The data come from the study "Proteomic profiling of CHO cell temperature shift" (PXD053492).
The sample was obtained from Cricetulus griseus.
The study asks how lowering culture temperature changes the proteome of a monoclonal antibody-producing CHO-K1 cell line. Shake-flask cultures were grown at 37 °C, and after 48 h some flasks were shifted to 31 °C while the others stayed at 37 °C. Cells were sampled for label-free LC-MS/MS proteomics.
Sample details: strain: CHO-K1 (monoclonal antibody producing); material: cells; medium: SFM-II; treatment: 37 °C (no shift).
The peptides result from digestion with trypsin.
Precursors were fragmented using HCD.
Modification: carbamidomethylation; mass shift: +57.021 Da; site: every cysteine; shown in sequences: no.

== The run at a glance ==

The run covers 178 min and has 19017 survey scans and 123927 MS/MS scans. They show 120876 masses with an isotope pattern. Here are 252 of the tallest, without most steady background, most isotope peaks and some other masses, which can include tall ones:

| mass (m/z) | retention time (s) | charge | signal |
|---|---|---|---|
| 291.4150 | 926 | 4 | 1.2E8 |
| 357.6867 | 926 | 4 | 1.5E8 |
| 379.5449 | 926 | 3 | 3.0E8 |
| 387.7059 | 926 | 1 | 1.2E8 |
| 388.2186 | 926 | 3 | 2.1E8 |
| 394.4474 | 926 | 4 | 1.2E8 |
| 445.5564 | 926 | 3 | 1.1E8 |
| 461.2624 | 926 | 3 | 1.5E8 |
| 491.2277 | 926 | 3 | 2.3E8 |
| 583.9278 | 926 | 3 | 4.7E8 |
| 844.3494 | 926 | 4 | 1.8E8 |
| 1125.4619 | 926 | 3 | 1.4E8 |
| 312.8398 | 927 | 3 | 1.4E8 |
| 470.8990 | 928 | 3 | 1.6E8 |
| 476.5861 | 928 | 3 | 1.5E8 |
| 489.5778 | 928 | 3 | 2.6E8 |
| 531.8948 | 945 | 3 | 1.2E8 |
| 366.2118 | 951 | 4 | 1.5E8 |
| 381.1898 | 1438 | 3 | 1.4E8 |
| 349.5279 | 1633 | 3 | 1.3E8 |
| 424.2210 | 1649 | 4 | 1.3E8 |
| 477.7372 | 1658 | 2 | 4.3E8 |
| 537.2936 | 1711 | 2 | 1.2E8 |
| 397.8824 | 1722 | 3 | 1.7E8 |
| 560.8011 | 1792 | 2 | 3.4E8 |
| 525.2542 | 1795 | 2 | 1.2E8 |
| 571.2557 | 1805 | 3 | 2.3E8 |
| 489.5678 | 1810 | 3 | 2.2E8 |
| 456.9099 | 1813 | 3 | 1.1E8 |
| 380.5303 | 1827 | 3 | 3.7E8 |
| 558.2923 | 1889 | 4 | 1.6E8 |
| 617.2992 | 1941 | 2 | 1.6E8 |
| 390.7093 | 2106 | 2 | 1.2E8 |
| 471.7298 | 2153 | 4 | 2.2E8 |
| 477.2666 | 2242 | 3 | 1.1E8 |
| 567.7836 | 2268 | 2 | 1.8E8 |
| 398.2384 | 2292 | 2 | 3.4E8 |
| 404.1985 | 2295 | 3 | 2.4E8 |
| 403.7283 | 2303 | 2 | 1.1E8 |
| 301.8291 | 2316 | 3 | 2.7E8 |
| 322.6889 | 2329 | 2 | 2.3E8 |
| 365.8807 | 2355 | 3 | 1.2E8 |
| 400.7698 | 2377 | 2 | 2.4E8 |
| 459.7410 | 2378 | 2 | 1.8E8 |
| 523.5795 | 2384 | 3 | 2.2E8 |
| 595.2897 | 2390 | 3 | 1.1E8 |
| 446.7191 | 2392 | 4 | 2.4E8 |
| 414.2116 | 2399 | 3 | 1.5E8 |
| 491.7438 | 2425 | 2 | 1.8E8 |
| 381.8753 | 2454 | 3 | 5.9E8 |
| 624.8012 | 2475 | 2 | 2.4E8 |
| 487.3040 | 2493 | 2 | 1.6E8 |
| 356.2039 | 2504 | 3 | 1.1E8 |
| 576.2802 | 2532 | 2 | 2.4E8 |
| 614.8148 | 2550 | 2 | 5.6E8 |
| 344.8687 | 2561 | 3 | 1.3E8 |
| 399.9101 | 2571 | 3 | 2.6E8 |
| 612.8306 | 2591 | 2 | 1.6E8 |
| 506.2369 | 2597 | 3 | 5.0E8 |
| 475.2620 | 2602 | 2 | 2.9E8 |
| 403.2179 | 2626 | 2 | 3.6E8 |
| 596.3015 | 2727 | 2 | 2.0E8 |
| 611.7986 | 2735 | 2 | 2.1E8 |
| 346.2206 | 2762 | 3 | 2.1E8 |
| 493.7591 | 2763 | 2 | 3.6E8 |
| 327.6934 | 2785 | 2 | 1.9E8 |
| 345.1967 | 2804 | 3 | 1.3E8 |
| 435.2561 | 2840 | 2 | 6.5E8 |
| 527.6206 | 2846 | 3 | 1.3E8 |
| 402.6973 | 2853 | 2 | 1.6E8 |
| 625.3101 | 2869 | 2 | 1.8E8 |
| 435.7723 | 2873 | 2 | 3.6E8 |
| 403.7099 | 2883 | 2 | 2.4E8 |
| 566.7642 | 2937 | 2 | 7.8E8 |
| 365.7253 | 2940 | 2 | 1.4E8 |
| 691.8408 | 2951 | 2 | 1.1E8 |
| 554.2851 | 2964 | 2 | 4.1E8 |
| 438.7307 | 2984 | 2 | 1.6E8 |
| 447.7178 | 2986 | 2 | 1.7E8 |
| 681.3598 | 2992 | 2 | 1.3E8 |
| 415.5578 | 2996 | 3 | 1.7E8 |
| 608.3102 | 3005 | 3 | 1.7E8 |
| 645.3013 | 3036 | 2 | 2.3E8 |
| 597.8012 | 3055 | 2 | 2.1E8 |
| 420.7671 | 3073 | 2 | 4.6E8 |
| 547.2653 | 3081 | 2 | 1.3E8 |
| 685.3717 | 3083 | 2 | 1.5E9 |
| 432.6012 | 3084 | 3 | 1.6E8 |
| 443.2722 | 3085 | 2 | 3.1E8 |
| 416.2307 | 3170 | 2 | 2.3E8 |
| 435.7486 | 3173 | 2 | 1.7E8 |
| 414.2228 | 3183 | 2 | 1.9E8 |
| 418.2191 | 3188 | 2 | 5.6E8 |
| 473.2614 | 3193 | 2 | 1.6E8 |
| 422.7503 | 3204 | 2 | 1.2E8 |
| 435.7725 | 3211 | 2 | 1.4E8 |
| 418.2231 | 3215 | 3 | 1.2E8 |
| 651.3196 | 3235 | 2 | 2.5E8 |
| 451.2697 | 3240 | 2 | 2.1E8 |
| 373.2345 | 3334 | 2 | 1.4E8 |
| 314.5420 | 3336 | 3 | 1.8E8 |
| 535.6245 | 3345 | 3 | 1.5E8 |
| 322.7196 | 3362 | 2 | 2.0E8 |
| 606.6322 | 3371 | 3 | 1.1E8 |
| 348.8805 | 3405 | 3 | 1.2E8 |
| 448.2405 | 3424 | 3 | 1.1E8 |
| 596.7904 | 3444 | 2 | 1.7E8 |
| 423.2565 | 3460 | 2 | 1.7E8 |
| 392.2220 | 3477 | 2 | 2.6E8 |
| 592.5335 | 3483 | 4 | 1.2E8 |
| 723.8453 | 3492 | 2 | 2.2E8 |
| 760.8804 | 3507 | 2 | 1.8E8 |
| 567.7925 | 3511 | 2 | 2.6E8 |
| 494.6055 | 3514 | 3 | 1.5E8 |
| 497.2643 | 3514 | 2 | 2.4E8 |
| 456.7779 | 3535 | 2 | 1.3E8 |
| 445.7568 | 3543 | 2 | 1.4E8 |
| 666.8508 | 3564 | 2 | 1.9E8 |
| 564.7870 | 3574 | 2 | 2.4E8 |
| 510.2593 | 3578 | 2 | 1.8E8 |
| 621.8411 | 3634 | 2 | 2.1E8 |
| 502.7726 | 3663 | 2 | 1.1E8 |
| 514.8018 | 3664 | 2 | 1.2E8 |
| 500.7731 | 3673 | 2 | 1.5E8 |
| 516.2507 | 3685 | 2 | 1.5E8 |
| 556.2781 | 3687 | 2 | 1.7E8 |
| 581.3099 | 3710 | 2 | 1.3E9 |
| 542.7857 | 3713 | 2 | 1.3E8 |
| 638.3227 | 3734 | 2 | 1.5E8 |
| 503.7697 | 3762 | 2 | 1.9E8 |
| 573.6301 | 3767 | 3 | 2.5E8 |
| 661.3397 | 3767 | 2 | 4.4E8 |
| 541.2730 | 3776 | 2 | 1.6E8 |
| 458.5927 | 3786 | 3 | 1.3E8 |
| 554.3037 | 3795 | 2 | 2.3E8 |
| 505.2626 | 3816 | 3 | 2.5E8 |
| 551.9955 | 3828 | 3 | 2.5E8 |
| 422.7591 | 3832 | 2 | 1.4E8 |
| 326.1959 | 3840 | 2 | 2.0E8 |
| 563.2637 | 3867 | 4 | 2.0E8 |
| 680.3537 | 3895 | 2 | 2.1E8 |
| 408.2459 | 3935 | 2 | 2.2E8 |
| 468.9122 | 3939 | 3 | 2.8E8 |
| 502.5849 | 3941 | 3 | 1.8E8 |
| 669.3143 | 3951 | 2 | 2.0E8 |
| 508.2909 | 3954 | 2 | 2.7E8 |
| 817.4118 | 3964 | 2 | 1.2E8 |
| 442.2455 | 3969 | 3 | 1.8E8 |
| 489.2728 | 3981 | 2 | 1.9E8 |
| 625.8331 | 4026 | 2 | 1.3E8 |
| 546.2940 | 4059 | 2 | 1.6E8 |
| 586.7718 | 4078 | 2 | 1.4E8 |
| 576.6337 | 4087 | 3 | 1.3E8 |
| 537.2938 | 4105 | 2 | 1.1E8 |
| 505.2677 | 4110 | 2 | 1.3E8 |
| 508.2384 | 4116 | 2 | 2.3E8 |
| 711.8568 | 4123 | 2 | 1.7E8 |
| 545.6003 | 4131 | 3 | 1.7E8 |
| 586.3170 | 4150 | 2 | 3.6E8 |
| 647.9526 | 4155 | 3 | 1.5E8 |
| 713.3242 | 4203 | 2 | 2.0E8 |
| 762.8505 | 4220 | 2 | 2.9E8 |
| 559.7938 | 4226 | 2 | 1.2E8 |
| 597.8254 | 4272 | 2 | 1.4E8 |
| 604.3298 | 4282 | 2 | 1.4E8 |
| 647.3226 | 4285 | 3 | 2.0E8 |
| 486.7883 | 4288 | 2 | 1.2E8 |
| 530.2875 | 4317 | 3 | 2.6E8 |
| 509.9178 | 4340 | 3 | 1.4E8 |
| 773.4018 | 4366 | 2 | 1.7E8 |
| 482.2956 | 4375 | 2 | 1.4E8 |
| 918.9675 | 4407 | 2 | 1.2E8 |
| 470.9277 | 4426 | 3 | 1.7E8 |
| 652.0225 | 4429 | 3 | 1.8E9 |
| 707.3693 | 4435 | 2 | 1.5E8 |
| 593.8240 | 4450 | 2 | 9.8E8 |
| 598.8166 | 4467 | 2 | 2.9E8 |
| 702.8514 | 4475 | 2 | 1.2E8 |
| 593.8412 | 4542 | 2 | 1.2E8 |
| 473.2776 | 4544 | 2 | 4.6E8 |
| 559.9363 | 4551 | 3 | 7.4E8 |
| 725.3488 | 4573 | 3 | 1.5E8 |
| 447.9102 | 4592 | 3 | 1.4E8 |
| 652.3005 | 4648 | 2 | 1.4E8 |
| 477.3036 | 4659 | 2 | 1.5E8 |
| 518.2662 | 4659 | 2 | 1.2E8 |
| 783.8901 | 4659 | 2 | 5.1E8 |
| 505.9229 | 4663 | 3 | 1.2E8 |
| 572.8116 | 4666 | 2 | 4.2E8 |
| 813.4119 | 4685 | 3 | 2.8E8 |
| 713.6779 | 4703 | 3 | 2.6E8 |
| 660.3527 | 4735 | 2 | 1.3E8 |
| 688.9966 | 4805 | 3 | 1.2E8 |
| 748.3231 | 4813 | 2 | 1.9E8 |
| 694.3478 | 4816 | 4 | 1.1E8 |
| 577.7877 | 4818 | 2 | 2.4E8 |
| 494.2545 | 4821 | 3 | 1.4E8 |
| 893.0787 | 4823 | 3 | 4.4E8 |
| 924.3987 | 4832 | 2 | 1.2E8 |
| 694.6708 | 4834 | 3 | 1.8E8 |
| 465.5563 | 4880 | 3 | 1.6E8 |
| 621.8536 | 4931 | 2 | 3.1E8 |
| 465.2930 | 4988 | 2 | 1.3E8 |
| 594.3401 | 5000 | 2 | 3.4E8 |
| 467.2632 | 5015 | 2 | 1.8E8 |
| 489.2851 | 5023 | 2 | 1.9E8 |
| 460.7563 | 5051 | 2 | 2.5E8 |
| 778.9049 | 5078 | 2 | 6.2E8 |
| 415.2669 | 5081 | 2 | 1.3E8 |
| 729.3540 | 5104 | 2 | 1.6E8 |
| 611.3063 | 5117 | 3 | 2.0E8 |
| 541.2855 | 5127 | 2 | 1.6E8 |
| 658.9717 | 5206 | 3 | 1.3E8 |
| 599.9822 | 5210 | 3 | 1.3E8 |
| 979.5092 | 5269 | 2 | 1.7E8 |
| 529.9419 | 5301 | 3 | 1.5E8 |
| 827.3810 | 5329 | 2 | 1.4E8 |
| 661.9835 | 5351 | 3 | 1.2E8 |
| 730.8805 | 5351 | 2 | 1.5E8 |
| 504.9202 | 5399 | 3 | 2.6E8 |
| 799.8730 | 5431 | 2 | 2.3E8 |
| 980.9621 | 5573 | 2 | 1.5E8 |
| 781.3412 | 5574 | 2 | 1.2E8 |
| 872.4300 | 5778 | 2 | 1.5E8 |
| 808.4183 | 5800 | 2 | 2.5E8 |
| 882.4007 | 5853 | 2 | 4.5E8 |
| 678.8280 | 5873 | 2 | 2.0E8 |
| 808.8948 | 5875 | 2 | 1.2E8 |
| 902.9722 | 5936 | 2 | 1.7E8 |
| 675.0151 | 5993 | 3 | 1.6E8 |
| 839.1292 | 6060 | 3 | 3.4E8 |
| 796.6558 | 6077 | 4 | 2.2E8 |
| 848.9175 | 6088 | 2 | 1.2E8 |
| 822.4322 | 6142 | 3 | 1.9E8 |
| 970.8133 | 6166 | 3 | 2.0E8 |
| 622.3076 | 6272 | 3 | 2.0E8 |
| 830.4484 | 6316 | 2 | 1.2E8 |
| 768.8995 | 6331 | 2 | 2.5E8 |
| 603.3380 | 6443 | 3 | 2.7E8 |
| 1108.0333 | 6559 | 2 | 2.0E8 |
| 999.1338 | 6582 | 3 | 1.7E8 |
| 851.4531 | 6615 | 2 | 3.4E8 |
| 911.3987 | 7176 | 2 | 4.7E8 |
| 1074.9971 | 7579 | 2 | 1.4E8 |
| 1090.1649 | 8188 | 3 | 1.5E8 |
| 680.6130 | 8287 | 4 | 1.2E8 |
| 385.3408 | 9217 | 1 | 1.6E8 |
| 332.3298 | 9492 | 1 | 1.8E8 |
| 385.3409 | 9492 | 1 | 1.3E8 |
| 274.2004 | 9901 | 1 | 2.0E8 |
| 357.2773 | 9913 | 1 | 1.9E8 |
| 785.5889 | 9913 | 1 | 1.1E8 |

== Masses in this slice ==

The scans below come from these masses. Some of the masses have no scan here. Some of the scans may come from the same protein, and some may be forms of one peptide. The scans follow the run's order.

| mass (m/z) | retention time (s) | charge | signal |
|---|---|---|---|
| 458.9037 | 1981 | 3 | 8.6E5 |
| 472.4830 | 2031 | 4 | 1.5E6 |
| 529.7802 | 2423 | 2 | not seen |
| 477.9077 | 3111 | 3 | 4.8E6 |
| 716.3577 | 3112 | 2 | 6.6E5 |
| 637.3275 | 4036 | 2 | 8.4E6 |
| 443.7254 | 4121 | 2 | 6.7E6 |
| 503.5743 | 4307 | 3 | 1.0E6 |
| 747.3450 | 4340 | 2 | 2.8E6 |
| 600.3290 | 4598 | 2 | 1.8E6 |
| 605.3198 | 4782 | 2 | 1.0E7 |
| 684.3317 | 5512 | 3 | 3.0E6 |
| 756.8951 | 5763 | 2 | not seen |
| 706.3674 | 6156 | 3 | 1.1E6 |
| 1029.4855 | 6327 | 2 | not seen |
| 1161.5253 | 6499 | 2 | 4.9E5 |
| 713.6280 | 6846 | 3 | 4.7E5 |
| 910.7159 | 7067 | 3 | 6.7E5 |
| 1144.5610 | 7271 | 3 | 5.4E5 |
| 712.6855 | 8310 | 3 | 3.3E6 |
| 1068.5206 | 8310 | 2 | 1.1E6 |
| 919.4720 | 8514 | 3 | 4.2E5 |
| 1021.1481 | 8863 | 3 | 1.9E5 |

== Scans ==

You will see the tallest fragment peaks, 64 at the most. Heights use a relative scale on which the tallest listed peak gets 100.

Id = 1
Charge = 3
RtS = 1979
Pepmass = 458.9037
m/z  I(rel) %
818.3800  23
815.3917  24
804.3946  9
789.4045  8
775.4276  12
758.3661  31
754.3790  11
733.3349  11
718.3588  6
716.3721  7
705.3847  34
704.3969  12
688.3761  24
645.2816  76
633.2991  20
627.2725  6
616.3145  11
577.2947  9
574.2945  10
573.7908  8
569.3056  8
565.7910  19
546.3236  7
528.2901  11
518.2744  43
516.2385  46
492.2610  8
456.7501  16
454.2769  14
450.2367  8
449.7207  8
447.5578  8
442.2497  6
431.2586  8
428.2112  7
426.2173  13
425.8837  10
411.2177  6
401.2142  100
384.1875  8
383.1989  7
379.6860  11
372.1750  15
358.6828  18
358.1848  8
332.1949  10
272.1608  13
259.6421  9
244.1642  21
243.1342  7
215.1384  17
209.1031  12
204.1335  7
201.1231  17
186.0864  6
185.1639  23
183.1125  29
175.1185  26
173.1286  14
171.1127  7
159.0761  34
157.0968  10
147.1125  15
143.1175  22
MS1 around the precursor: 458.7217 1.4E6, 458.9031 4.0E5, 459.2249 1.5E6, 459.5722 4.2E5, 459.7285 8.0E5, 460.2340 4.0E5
Fragment matches: y1 +K at 147.1125, y2 +G at 204.1335, y3 +Q at 332.1949, y5 +TL at 546.3236, y7 +GT at 704.3969, y8 +A at 775.4276, y9^2+ +H at 456.7501, y10^2+ +A at 492.2610, y11^2+ +Y at 573.7908, b11-18^2+ at 577.2947, a2 at 201.1231, y11^2+ iso1 at 574.2945
Shortlist:
- EVYAHAGTTLQGK, 90%
Protein: Kelch-like protein 22 (Klhl22, A0A8C2M4F1)
Probable co-eluting peptide: TGLEDPER [z=2] - b2 at 159.0761, y1 at 175.1185, b3 at 272.1608, y3 at 401.2142, y4 at 516.2385, y5 at 645.2816, y6 at 758.3661, y7 at 815.3917

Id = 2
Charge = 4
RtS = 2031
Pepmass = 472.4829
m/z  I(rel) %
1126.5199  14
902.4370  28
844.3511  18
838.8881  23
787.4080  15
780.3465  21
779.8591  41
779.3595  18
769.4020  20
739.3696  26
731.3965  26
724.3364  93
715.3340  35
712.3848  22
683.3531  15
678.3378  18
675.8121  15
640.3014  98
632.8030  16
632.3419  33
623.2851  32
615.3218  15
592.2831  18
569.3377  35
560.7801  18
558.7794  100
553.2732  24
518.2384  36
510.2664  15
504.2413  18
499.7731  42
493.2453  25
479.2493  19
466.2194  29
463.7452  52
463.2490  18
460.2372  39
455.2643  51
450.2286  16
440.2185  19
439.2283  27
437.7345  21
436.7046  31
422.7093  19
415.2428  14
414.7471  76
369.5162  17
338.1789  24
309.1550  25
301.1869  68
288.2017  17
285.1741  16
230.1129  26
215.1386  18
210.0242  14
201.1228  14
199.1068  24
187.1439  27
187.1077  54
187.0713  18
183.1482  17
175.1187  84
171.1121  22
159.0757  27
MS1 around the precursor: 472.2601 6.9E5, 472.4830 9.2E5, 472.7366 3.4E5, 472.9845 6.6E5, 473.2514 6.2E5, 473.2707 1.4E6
Fragment matches: y1 +R at 175.1187, y2 +Y at 338.1789, y3 +T at 439.2283, y4 +N at 553.2732, y5 +S at 640.3014, y6 +V at 739.3696, y7 +Y at 902.4370, y9 +SH at 1126.5199, y11^2+ +SH at 675.8121, y12^2+ +P at 724.3364, y14^2+ +TQ at 838.8881, b9^2+ at 493.2453, y5-17 at 623.2851, y12-18^2+ at 715.3340, y13-18^2+ at 779.3595, y13-17^2+ at 779.8591, a2 at 183.1482
Shortlist:
- LPTQPSHSHYVSNTYR, 99%
Protein: Kelch-like protein 22 (Klhl22, A0A8C2M4F1)

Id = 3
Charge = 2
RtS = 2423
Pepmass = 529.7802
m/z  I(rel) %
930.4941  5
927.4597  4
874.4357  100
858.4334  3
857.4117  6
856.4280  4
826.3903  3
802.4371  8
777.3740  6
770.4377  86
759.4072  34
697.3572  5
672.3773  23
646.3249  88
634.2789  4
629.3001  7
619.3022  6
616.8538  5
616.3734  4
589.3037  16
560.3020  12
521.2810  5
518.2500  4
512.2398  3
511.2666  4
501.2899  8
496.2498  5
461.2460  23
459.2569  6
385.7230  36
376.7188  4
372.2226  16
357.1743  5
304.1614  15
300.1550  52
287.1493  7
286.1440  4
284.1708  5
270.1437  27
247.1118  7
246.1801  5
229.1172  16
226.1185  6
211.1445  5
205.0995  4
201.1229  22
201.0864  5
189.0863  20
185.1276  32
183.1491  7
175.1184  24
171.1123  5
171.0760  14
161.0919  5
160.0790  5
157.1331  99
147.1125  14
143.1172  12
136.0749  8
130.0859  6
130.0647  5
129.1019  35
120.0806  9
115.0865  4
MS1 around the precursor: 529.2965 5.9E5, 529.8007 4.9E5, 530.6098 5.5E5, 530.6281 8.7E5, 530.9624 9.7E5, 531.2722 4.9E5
Fragment matches: y1 +R at 175.1184, y4 +GQT at 461.2460, y5 +Q at 589.3037, y6 +G at 646.3249, y7 +L at 759.4072, y8 +D at 874.4357, b2 +AI at 185.1276, b3 +D at 300.1550, y6-17 at 629.3001, y8-18 at 856.4280, y8-17 at 857.4117, a2 at 157.1331, internal LG-28 at 143.1172, internal LG at 171.1123, internal ID-28 at 201.1229, internal ID at 229.1172
Shortlist:
- AIDLGQGQTR, 99%
Protein: Fumarylacetoacetase (Fah, A0A3L7HX59)

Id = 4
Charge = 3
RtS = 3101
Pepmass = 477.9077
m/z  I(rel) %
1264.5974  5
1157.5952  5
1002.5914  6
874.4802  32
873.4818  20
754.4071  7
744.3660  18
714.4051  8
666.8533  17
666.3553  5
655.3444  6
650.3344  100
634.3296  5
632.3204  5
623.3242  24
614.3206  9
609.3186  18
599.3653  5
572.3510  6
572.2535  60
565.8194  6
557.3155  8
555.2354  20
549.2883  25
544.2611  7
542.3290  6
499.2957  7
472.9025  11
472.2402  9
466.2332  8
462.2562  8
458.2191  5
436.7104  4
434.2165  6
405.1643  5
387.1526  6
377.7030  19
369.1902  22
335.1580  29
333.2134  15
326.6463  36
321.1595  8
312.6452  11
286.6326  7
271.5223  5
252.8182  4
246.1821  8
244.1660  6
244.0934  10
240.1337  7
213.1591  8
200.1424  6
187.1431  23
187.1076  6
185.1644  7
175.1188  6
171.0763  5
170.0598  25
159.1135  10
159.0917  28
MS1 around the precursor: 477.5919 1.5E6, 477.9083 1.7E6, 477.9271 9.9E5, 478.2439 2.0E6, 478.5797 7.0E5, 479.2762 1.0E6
Fragment matches: y2 +VK at 246.1821, y3 +S at 333.2134, y4 +E at 462.2562, y5 +S at 549.2883, y6 +T at 650.3344, y10^2+ at 565.8194, y11^2+ +D at 623.3242, b3 +WDR at 458.2191, b4 +N at 572.2535, b4^2+ at 286.6326, b5^2+ +P at 335.1580, y6-18 at 632.3204, y11-18^2+ at 614.3206, b4-17 at 555.2354, b5-17^2+ at 326.6463, a4 at 544.2611, precursor-17^3+ at 472.2402, internal SV-28 at 159.1135, internal SV at 187.1076, internal TSES at 405.1643, imm. W at 159.0917
Shortlist:
- WDRNPLTSESVK, 90%
Protein: Phosphoglucomutase-2 (Pgm2, G3IFE7)

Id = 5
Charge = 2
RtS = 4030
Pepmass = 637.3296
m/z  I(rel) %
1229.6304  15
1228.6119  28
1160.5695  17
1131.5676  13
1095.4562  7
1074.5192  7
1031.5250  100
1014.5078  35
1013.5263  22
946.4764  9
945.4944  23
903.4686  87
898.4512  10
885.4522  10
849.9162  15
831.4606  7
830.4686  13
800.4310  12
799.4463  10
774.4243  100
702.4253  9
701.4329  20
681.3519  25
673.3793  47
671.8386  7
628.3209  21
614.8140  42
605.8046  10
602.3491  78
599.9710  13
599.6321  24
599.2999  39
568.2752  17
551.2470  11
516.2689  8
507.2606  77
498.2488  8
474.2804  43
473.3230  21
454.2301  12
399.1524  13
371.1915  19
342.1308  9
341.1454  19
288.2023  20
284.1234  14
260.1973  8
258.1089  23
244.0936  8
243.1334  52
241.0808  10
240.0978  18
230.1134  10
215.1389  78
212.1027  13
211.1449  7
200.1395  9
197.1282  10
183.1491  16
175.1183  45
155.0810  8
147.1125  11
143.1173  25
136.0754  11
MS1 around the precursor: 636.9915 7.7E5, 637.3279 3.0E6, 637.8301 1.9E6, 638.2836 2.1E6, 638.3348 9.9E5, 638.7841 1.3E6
Fragment matches: y1 +R at 175.1183, y2 +L at 288.2023, y3 +W at 474.2804, y5 +AQ at 673.3793, y6 +T at 774.4243, y7 +E at 903.4686, y8 +Q at 1031.5250, y8^2+ at 516.2689, y9 +E at 1160.5695, b2 +LE at 243.1334, b3 +Q at 371.1915, y7-18 at 885.4522, y8-18 at 1013.5263, y8-17 at 1014.5078, y8-18^2+ at 507.2606, a2 at 215.1389, precursor-18^2+ at 628.3209, internal EQ-28 at 230.1134, internal EQ-18 at 240.0978, internal EQ at 258.1089
Shortlist:
- LEQETAQWLR, 99%
Protein: Phosphoglucomutase-2 (Pgm2, G3IFE7)

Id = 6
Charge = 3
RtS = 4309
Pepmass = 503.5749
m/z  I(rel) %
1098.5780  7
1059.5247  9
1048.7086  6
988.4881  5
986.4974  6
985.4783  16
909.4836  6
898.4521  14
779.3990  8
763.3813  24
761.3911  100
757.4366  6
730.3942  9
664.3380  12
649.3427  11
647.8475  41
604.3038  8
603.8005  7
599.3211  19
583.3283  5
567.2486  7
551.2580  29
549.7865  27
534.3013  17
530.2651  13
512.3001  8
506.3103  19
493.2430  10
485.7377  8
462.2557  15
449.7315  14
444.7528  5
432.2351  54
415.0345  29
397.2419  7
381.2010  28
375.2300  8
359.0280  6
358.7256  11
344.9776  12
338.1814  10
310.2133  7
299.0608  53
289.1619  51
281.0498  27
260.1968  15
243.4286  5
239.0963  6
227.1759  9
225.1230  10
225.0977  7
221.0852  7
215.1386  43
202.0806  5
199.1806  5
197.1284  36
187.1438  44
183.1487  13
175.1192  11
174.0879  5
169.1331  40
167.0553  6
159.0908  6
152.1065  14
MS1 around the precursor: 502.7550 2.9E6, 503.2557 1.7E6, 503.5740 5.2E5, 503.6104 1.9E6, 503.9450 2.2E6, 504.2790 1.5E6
Fragment matches: y1 +R at 175.1192, y3 +SI at 375.2300, y4 +H at 512.3001, y5 +A at 583.3283, y6 +F at 730.3942, y8 +EE at 988.4881, y9 +A at 1059.5247, y9^2+ at 530.2651, y10^2+ +F at 603.8005, b2 +NS at 202.0806, y8-18^2+ at 485.7377, a2 at 174.0879, y10^2+ iso1 at 604.3038
Shortlist:
- NSTFAEEFAHSIR, 90%
Protein: WASH complex subunit 4 (Washc4, A0A8C2LGZ2)
Probable co-eluting peptide: LTPVLSHPIFDNR [z=3] - b2 at 215.1386, y2 at 289.1619, y4 at 551.2580, y5 at 664.3380, y6 at 761.3911, y7 at 898.4521

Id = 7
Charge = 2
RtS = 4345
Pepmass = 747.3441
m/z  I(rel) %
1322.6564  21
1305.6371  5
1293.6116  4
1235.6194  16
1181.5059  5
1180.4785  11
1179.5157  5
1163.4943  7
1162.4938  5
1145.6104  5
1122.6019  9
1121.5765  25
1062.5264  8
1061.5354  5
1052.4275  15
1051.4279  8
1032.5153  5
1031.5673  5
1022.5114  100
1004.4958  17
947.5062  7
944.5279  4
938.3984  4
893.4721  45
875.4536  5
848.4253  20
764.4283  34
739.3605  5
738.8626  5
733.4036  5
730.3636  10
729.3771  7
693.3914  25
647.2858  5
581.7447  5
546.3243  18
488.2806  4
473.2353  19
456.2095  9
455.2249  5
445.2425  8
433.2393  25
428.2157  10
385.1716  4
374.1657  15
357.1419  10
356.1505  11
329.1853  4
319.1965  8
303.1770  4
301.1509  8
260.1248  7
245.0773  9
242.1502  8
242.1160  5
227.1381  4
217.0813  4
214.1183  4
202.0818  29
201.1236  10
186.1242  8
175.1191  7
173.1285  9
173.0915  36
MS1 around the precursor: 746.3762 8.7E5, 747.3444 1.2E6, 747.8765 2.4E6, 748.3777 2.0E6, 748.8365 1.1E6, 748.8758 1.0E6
Fragment matches: y1 +R at 175.1191, y2 +Q at 303.1770, y6 at 733.4036, y7 +D at 848.4253, y8 +V at 947.5062, y9 +N at 1061.5354, b2 +DE at 245.0773, a2 at 217.0813
Shortlist:
- DESTNVDMSLVQR, 90%
Protein: Annexin (Anxa11, G3HHA9)
Probable co-eluting peptide: TASNVEEAFINTAK [z=2] - b2 at 173.0915, b3 at 260.1248, y3 at 319.1965, b4 at 374.1657, y4 at 433.2393, b5 at 473.2353, y5 at 546.3243, y6 at 693.3914, y7 at 764.4283, y8 at 893.4721, y9 at 1022.5114, y11 at 1235.6194, y12 at 1322.6564

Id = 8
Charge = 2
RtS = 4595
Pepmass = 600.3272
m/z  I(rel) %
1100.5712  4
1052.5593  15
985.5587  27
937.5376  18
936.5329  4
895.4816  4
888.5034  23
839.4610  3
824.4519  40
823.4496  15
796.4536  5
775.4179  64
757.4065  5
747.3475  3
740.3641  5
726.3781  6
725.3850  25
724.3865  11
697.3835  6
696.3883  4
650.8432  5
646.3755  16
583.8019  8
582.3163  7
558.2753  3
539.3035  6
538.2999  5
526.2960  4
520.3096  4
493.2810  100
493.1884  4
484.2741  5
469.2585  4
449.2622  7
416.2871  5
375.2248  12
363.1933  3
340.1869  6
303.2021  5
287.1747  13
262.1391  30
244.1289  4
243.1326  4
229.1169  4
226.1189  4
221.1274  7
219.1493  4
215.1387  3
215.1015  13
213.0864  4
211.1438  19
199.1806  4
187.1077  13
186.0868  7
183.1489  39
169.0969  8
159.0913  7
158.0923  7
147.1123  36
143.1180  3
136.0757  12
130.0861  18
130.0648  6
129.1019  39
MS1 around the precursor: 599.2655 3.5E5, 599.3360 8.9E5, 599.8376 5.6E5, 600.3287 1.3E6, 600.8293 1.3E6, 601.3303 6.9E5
Fragment matches: y1 +K at 147.1123, y3 +GV at 303.2021, y4 +L at 416.2871, y6 +TE at 646.3755, y7 +E at 775.4179, y8 +I at 888.5034, y9 +P at 985.5587, y9^2+ at 493.2810, y10 +D at 1100.5712, b2 +VD at 215.1015, y1-18 at 129.1019, y1-17 at 130.0861, y7-18 at 757.4065, y9-18^2+ at 484.2741, a2 at 187.1077, internal PI-28 at 183.1489, internal PI at 211.1438, internal DP at 213.0864, internal IE-28 at 215.1387, internal IE at 243.1326, internal PIE at 340.1869
Shortlist:
- VDPIETELGVK, 99%
Protein: Ubiquitin-protein ligase E3A (Ube3a, A0A9J7FMM9)

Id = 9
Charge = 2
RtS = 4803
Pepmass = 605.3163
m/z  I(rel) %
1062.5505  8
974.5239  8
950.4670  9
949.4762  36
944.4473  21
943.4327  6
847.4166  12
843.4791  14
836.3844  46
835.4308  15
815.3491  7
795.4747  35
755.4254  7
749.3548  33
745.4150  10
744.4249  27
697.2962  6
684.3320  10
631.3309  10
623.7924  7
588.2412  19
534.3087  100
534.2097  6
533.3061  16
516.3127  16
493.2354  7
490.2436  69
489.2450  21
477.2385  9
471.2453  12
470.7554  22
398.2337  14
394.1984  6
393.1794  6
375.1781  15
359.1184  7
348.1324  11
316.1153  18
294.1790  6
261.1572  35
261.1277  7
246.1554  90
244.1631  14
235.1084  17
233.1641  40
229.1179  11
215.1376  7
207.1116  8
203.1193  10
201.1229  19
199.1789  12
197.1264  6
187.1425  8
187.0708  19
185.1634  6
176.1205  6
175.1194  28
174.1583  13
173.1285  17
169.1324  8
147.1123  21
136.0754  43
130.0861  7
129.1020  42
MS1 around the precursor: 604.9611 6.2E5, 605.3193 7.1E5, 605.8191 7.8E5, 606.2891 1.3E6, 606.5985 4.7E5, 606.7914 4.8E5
Fragment matches: y1 +R at 175.1194, y2 +A at 246.1554, y6 at 749.3548, y6^2+ at 375.1781, y7 +S at 836.3844, y8 +I at 949.4762, y9 +L at 1062.5505, b2 +FL at 261.1572, a2 at 233.1641, imm. Y at 136.0754, y1 iso1 at 176.1205
Shortlist:
- FLISPQDYAR, 99%
Protein: Coiled-coil domain-containing protein 84 isoform X1 (Cenatac, A0A9J7GVY7)

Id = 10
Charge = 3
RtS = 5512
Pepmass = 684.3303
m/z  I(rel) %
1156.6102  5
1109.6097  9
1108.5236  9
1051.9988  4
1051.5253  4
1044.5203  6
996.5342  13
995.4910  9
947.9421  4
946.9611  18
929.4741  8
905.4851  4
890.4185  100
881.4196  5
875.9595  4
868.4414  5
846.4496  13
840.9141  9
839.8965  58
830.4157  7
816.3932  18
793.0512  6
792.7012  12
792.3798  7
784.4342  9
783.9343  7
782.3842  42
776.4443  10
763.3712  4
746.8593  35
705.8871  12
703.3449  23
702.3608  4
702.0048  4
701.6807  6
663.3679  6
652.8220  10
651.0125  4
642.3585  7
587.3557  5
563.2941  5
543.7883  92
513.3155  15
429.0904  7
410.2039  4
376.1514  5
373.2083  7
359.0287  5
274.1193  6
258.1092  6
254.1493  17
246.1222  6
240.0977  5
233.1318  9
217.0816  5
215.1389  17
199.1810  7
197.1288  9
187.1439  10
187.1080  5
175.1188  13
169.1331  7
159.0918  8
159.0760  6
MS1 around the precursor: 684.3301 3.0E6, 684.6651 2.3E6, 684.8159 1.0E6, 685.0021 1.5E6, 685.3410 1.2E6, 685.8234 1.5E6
Fragment matches: y1 +R at 175.1188, y5 at 587.3557, y9^2+ at 543.7883, y12^2+ +GFD at 703.3449, y13^2+ +S at 746.8593, y14^2+ +A at 782.3842, y15^2+ +D at 839.8965, y16^2+ +T at 890.4185, y17^2+ +I at 946.9611, b2 +GT at 159.0760, b4 +IT at 373.2083, y16-18^2+ at 881.4196, b3-18 at 254.1493, internal TI-28 at 187.1439, internal TI-18 at 197.1288, internal TI at 215.1389, internal TD at 217.0816
Shortlist:
- GTITDASGFDPMRDAEVLR, 99%
Protein: Annexin (Anxa11, G3HHA9)

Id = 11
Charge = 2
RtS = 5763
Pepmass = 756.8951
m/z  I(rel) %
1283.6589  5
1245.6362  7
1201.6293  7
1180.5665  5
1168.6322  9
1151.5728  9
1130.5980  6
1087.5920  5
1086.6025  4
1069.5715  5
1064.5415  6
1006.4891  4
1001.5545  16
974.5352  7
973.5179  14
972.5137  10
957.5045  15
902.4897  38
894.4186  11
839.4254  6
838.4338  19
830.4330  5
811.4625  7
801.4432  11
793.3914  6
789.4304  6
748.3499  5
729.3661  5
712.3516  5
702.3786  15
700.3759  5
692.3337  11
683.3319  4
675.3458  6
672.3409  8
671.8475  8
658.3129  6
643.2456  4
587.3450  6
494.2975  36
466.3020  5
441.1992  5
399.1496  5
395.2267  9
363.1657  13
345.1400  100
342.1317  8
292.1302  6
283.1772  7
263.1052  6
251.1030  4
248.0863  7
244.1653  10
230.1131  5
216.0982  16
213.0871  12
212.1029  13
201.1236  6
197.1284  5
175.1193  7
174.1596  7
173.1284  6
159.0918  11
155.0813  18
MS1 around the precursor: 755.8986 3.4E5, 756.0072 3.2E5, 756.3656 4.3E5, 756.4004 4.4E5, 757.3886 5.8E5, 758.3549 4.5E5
Fragment matches: y1 +R at 175.1193, y5 at 587.3450, y6 +D at 702.3786, y7 +V at 801.4432, y8 +T at 902.4897, y9 +V at 1001.5545, y10 +E at 1130.5980, y11 +D at 1245.6362, y12^2+ +P at 671.8475, b7 at 712.3516
Shortlist:
- LGPDEVTVDIDAIR, 99%
Protein: Ubiquitin-protein ligase E3A (Ube3a, A0A9J7FMM9)

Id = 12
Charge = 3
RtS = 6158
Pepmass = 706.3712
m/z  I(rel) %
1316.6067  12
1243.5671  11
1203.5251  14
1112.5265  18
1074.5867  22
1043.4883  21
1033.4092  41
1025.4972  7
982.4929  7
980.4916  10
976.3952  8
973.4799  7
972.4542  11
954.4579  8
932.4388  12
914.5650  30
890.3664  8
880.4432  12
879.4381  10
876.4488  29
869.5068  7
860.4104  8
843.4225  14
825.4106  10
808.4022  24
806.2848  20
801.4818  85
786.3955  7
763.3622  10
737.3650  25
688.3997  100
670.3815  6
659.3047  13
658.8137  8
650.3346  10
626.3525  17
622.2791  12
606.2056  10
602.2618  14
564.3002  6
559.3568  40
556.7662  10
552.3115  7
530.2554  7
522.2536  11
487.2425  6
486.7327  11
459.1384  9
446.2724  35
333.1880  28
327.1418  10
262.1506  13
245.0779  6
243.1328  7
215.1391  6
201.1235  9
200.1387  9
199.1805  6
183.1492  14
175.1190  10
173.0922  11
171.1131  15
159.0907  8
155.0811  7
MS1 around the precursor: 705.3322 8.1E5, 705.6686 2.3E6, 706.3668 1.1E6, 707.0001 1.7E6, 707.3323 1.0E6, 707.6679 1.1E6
Fragment matches: y1 +R at 175.1190, y2 +S at 262.1506, y3 +A at 333.1880, y4 +L at 446.2724, y5 +I at 559.3568, y6 +E at 688.3997, y7 +I at 801.4818, y8 +L at 914.5650, y9 +C at 1074.5867, b9 at 843.4225, b10 +E at 972.4542, b10^2+ at 486.7327, b11 +A at 1043.4883, b11^2+ at 522.2536, b12 +C at 1203.5251, b12^2+ at 602.2618, b13 +L at 1316.6067, b13^2+ at 658.8137, y6-18 at 670.3815, y13-17^2+ at 737.3650, b6-18 at 552.3115, b9-18 at 825.4106, b10-18 at 954.4579, b11-18 at 1025.4972, a2 at 173.0922, internal IE-28 at 215.1391, internal IE at 243.1328, internal DE at 245.0779
Shortlist:
- EAIKGAGTDEACLIEILASR, 90%
Protein: Annexin (Anxa11, G3HHA9)

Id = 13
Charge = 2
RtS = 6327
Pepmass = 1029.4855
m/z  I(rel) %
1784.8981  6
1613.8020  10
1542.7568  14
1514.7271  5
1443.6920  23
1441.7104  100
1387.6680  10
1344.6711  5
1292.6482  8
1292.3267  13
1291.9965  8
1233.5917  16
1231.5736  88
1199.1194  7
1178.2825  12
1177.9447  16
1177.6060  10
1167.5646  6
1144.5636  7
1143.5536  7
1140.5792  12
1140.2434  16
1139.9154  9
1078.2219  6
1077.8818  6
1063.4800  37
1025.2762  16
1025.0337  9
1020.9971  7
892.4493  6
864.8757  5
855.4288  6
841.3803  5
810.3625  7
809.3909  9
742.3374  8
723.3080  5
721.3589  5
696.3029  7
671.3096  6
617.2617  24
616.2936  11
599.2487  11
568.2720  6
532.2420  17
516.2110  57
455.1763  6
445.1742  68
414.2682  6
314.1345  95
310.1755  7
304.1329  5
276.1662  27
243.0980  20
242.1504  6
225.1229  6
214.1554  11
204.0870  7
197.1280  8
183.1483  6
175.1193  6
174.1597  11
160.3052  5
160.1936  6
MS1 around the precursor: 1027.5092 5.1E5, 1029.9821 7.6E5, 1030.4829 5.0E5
Fragment matches: y1 +R at 175.1193, y2 +T at 276.1662, y7 at 723.3080, y11 at 1063.4800, y11^2+ at 532.2420, y13 +PA at 1231.5736, y13^2+ at 616.2936, y14 +I at 1344.6711, y15 +P at 1441.7104, y15^2+ at 721.3589, y16 +T at 1542.7568, y17 +A at 1613.8020, b2 +(+42.01)-AE at 243.0980, b3 +A at 314.1345, b4 +M at 445.1742, b5 +A at 516.2110, b6 +T at 617.2617, b6-18 at 599.2487, b7-18 at 696.3029, b8-18 at 809.3909, internal MAT at 304.1329
Shortlist:
- (+42.01)-AEAMATPIPAPGVSGSGMDTR, 99%
Protein: Phosphoglucomutase-2 (Pgm2, G3IFE7)

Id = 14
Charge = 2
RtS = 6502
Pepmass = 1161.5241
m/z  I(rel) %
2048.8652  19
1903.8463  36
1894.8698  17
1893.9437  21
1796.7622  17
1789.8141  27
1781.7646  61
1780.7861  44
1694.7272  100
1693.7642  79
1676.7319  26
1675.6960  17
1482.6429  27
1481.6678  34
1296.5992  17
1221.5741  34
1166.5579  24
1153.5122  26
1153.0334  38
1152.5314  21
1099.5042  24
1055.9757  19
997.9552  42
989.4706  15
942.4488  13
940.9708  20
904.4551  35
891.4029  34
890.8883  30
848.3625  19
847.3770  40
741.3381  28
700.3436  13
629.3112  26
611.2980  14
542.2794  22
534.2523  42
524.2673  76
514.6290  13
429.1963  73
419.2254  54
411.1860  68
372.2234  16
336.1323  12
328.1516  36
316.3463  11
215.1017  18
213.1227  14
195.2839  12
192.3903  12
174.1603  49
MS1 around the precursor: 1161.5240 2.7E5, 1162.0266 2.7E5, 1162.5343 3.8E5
Fragment matches: y4 at 419.2254, y5 +D at 534.2523, y8 +RVD at 904.4551, y10 +FD at 1166.5579, y12 +WE at 1481.6678, y12^2+ at 741.3381, y14 +PD at 1693.7642, y14^2+ at 847.3770, y15 +S at 1780.7861, y15^2+ at 890.8883, y17^2+ +TL at 997.9552, b2 +(+42.01)-AV at 213.1227, b3 +D at 328.1516, b4 +T at 429.1963, b5 +L at 542.2794, b6 +S at 629.3112, b16 at 1903.8463, y14-17 at 1676.7319, b4-18 at 411.1860, b5-18 at 524.2673, b6-18 at 611.2980, precursor-18^2+ at 1152.5314, precursor-17^2+ at 1153.0334, internal VD at 215.1017
Shortlist:
- (+42.01)-AVDTLSPDWEFDRVDDGSQK, 99%
Protein: WASH complex subunit 4 (Washc4, A0A8C2LGZ2)

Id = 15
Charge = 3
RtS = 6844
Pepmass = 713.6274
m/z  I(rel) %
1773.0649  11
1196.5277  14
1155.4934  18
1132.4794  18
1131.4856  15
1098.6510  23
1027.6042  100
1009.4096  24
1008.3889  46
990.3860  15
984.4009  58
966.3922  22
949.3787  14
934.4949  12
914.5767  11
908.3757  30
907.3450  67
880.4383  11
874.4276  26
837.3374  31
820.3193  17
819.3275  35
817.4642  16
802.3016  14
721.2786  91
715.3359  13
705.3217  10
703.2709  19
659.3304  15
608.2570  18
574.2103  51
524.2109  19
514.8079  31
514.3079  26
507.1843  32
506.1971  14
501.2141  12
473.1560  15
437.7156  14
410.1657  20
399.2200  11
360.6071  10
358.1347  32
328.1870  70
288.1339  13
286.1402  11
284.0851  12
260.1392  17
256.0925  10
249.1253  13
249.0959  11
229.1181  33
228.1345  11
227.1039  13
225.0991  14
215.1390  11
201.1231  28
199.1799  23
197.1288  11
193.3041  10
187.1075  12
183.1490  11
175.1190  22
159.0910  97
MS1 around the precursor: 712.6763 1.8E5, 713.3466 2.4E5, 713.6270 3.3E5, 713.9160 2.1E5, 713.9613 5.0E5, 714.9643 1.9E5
Fragment matches: y3 +HSD at 358.1347, y4 +D at 473.1560, y5 +T at 574.2103, y6 +F at 721.2786, y7 +W at 907.3450, y8 +T at 1008.3889, y9 +F at 1155.4934, b4 at 524.2109, b7 +PES at 837.3374, b8 +F at 984.4009, b9 +F at 1131.4856, y6-18 at 703.2709, y8-18 at 990.3860, b2-17 at 249.0959, b4-18 at 506.1971, b4-17 at 507.1843, b7-18 at 819.3275, b7-17 at 820.3193, b7-18^2+ at 410.1657, b8-18 at 966.3922, b10-17^2+ at 608.2570, internal HS at 225.0991, internal EP at 227.1039, internal FT at 249.1253, internal TW-28 at 260.1392, internal TW at 288.1339, imm. W at 159.0910, b9 iso1 at 1132.4794
Shortlist:
- QHEEPESFFTWFTDHSD, 99%
Protein: Protein SET (Set, A0A3L7HDL6)

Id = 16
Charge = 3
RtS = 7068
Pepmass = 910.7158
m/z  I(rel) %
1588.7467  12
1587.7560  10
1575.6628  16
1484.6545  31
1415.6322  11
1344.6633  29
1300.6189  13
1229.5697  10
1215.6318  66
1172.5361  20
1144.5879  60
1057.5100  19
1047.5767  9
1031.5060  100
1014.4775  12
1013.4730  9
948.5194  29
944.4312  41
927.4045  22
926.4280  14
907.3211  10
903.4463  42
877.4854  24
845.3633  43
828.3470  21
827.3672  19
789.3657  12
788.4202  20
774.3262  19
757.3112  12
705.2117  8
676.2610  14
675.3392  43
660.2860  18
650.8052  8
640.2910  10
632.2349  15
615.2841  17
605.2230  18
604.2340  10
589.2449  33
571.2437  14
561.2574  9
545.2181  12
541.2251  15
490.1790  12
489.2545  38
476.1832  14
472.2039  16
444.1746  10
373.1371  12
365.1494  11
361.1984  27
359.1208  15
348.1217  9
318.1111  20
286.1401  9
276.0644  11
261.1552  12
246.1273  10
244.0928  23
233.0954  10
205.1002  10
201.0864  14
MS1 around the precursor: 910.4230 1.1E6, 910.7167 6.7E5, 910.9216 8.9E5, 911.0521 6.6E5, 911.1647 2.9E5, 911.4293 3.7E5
Fragment matches: y2 +NK at 261.1552, y8 at 877.4854, y9 +A at 948.5194, y10 +V at 1047.5767, b6 at 705.2117, y12-18 at 1215.6318, y13-18 at 1344.6633, y15-17^2+ at 789.3657
Shortlist:
- GNCEDEPMDSTMEDAVAGDFALINK picked at isotope +1, 60%
Protein: Arginyl-tRNA--protein transferase 1 (Ate1, A0A8C2MA08), if the peptide is right

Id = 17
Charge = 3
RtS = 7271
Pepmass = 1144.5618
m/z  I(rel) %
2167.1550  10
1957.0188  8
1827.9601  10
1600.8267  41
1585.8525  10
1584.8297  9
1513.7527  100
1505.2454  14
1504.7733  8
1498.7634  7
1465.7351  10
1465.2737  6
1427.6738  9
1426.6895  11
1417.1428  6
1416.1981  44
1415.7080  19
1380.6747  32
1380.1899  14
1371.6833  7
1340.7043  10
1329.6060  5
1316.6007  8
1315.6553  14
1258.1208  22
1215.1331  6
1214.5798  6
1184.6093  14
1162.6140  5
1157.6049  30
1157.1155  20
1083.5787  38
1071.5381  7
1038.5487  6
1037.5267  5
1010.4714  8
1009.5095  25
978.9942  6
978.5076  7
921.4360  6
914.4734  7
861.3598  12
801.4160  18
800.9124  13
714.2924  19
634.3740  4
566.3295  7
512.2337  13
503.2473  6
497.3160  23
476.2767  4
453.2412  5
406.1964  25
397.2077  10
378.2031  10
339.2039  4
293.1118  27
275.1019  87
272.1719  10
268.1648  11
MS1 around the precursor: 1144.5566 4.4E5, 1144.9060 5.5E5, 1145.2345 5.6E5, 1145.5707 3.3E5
Fragment matches: y2 +PR at 272.1719, y4 +PK at 497.3160, y5 +H at 634.3740, y10 at 1184.6093, y12 +GV at 1340.7043, y14 +PY at 1600.8267, y14^2+ at 800.9124, y16 +NL at 1827.9601, y16^2+ at 914.4734, y17^2+ +Q at 978.5076, y19^2+ +PI at 1083.5787, y20^2+ +F at 1157.1155, y22^2+ +SD at 1258.1208, y23^2+ +D at 1315.6553, y24^2+ +E at 1380.1899, y25^2+ +A at 1415.7080, y27^2+ +PV at 1513.7527, y27^3+ at 1009.5095, b2 +(+42.01)-SY at 293.1118, b3 +I at 406.1964, b4 +P at 503.2473, y24-17^2+ at 1371.6833, y27-18^2+ at 1504.7733, y27-17^2+ at 1505.2454, b2-18 at 275.1019, a3 at 378.2031, internal PVA at 268.1648, internal PIQ at 339.2039, internal PVAE at 397.2077, internal PVAED at 512.2337, internal PIQNL at 566.3295, y14^2+ iso1 at 801.4160, y25^2+ iso1 at 1416.1981
Shortlist:
- (+42.01)-SYIPVAEDSDFPIQNLPYGVFSTQSHPKPR, 99%
Protein: Fumarylacetoacetase (Fah, A0A3L7HX59)

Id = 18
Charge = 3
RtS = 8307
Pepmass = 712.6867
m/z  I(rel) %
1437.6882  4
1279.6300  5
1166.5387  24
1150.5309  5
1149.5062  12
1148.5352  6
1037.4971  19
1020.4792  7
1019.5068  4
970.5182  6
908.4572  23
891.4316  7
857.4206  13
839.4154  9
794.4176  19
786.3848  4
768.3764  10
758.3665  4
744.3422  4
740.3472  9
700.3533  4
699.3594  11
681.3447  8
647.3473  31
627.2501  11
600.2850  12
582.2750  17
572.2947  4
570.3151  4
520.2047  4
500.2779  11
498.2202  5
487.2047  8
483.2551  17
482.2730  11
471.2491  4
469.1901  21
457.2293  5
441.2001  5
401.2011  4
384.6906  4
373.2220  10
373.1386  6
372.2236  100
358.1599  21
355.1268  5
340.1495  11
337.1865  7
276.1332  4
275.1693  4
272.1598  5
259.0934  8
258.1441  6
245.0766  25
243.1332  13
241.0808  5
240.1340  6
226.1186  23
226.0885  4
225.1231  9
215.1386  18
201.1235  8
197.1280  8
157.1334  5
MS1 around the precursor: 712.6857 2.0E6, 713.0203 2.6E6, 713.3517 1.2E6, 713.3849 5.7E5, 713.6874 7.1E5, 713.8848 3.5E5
Fragment matches: y2 +QK at 275.1693, y3 +P at 372.2236, y4 +Q at 500.2779, y5 +F at 647.3473, y6 +F at 794.4176, y7 +N at 908.4572, y8 +E at 1037.4971, y9 +E at 1166.5387, y10 +I at 1279.6300, y12 +SA at 1437.6882, b2 +EL at 243.1332, b3 +D at 358.1599, b4 +E at 487.2047, b5 +L at 600.2850, b6 +V at 699.3594, b7 +S at 786.3848, b8 +A at 857.4206, b9 +I at 970.5182, y2-17 at 258.1441, y4-18 at 482.2730, y4-17 at 483.2551, y7-17 at 891.4316, y8-18 at 1019.5068, y8-17 at 1020.4792, y9-18 at 1148.5352, y9-17 at 1149.5062, b2-18 at 225.1231, b3-18 at 340.1495, b4-18 at 469.1901, b5-18 at 582.2750, b6-18 at 681.3447, b7-18 at 768.3764, b8-18 at 839.4154, a2 at 215.1386, internal QP at 226.1186, internal EE-18 at 241.0808, internal DE at 245.0766, internal EE at 259.0934, internal SAI at 272.1598, internal FQ at 276.1332, internal SAIE at 401.2011, internal DELV at 457.2293, internal EENF at 520.2047
Shortlist:
- ELDELVSAIEENFFQPQK, 99%
Protein: Phosphoglucomutase-2 (Pgm2, G3IFE7)

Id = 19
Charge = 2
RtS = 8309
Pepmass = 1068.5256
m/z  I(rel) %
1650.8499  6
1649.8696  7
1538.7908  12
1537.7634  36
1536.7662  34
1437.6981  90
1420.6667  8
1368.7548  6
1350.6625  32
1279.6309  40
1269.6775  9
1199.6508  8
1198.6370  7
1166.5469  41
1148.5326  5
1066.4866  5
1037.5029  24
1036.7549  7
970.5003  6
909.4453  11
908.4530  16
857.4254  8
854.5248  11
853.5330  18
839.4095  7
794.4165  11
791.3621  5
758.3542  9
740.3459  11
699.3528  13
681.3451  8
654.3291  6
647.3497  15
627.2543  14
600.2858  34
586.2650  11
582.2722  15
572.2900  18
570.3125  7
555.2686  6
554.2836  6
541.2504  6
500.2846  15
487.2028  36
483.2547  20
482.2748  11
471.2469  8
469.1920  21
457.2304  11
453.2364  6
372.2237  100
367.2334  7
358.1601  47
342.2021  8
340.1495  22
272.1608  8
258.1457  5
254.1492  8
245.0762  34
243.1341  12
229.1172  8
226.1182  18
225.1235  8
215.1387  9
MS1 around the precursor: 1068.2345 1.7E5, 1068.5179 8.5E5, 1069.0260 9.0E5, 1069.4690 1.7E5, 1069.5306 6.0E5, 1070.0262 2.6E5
The same neutral mass as scan 18, in a different charge state and at about the same time. The peaks in common include that scan's y4, y5, y6, y7, y8, y9, y10 and y12.
Fragment matches: y3 +PQK at 372.2237, y4 +Q at 500.2846, y5 +F at 647.3497, y6 +F at 794.4165, y7 +N at 908.4530, y8 +E at 1037.5029, y9 +E at 1166.5469, y10 +I at 1279.6309, y11 +A at 1350.6625, y12 +S at 1437.6981, y13 +V at 1536.7662, b2 +EL at 243.1341, b3 +D at 358.1601, b4 +E at 487.2028, b5 +L at 600.2858, b6 +V at 699.3528, b8 +SA at 857.4254, b9 +I at 970.5003, y2-17 at 258.1457, y4-18 at 482.2748, y4-17 at 483.2547, y9-18 at 1148.5326, y12-17 at 1420.6667, b2-18 at 225.1235, b3-18 at 340.1495, b4-18 at 469.1920, b5-18 at 582.2722, b6-18 at 681.3451, b8-18 at 839.4095, a2 at 215.1387, a5 at 572.2900, internal QP at 226.1182, internal LD at 229.1172, internal DE at 245.0762, internal SAI-18 at 254.1492, internal SAI at 272.1608, internal ELV at 342.2021, internal DELV at 457.2304, internal LDEL at 471.2469, y13 iso1 at 1537.7634
Shortlist:
- ELDELVSAIEENFFQPQK, 99%
Protein: Phosphoglucomutase-2 (Pgm2, G3IFE7)

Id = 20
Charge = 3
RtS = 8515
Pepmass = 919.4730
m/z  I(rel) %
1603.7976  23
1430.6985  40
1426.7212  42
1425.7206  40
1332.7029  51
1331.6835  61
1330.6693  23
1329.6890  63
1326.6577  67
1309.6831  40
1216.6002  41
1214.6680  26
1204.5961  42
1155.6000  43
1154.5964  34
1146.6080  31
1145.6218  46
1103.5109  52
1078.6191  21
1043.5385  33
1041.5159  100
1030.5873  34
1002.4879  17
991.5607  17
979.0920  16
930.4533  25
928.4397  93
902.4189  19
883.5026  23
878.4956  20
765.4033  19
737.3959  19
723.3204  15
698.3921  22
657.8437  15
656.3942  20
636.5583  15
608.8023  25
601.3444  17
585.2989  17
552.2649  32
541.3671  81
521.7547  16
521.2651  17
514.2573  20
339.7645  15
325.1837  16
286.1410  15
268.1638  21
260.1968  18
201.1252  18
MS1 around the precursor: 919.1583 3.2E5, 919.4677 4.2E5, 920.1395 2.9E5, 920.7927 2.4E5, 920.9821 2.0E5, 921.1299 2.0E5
Fragment matches: y2 +LK at 260.1968, y5 +PIA at 541.3671, y6 +D at 656.3942, y9 +FNL at 1030.5873, y10 +D at 1145.6218, y11 +W at 1331.6835, b4 at 514.2573, b5 +A at 585.2989, b6 +L at 698.3921, b8 +DD at 928.4397, b9 +L at 1041.5159, b9^2+ at 521.2651, b10 +I at 1154.5964, b12 +GD at 1326.6577, b13 +V at 1425.7206, y11-17^2+ at 657.8437, b21-18^2+ at 1204.5961, internal IGD at 286.1410, b10 iso1 at 1155.6000, b13 iso1 at 1426.7212
Shortlist:
- RIEDALDDLIGDVWDFNLDPIALK, 99%
Protein: WASH complex subunit 4 (Washc4, A0A8C2LGZ2)

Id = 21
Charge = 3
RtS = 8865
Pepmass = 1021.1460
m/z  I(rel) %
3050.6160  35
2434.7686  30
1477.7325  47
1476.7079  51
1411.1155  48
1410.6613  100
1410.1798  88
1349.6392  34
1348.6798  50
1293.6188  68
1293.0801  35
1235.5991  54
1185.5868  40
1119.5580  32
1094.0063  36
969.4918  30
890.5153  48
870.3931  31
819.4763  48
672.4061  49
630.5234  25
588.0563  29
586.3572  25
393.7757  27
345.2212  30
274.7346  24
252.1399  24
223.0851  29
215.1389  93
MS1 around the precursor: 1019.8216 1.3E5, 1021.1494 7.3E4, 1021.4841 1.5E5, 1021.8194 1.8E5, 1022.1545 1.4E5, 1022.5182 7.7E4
Fragment matches: y3 +AVR at 345.2212, y6 +VID at 672.4061, y7 +F at 819.4763, y8 +A at 890.5153, y12 at 1348.6798, y20^2+ at 1119.5580, y22^2+ +TM at 1235.5991, y25^2+ +SFD at 1410.1798, a2 at 215.1389
Shortlist:
- EISFDTMQQELQIGADDVEAFVIDAVR + a sodium ion in place of a proton (+21.982 Da) (site open), 40%
Protein: Eukaryotic translation initiation factor 3 subunit M (Eif3m, G3GZB1), if the peptide is right

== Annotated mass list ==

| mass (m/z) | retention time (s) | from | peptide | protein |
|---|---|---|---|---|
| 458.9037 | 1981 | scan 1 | EVYAHAGTTLQGK | Klhl22 |
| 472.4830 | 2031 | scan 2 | LPTQPSHSHYVSNTYR | Klhl22 |
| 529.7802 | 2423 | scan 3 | AIDLGQGQTR | Fah |
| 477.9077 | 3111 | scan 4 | WDRNPLTSESVK | Pgm2 |
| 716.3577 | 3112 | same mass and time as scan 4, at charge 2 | WDRNPLTSESVK | Pgm2 |
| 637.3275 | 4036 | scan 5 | LEQETAQWLR | Pgm2 |
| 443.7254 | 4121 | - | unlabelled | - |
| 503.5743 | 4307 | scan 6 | NSTFAEEFAHSIR | Washc4 |
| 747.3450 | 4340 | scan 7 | DESTNVDMSLVQR | Anxa11 |
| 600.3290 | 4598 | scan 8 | VDPIETELGVK | Ube3a |
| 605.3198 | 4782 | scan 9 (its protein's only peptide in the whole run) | FLISPQDYAR | Cenatac (rests on one peptide) |
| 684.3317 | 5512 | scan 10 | GTITDASGFDPMRDAEVLR | Anxa11 |
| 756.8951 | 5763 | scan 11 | LGPDEVTVDIDAIR | Ube3a |
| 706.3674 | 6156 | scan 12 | EAIKGAGTDEACLIEILASR | Anxa11 |
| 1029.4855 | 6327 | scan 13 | (+42.01)-AEAMATPIPAPGVSGSGMDTR | Pgm2 |
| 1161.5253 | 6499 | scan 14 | (+42.01)-AVDTLSPDWEFDRVDDGSQK | Washc4 |
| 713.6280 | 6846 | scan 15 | QHEEPESFFTWFTDHSD | Set |
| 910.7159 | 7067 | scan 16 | GNCEDEPMDSTMEDAVAGDFALINK picked at isotope +1 (uncertain) | Ate1, if the peptide is right |
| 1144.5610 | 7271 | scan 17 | (+42.01)-SYIPVAEDSDFPIQNLPYGVFSTQSHPKPR | Fah |
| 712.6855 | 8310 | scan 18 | ELDELVSAIEENFFQPQK | Pgm2 |
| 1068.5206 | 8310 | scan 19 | ELDELVSAIEENFFQPQK | Pgm2 |
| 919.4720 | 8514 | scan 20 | RIEDALDDLIGDVWDFNLDPIALK | Washc4 |
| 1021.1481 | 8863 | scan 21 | EISFDTMQQELQIGADDVEAFVIDAVR, carrying a sodium ion in place of a proton (+21.982 Da) at an undetermined site (only a guess) | Eif3m, if the peptide is right |

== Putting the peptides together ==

- Scans 1 and 2: 2 peptides of Kelch-like protein 22 (Klhl22, A0A8C2M4F1). These scans cover residues 13-28 and 435-447 of its 635 residues.
- Scans 3 and 17: 2 peptides of Fumarylacetoacetase (Fah, A0A3L7HX59). These scans cover residues 2-31 and 372-381 of its 419 residues.
- Scans 4, 5, 13, 18 and 19: 4 peptides of Phosphoglucomutase-2 (Pgm2, G3IFE7). These scans cover residues 2-44 and 595-612 of its 620 residues.
- Scans 6, 14 and 20: 3 peptides of WASH complex subunit 4 (Washc4, A0A8C2LGZ2). These scans cover residues 2-21, 44-67 and 281-293 of its 1174 residues.
- Scans 7, 10 and 12: 3 peptides of Annexin (Anxa11, G3HHA9). These scans cover residues 190-208, 281-300 and 345-357 of its 503 residues.
- Scans 8 and 11: 2 peptides of Ubiquitin-protein ligase E3A (Ube3a, A0A9J7FMM9). These scans cover residues 264-277 and 462-472 of its 912 residues.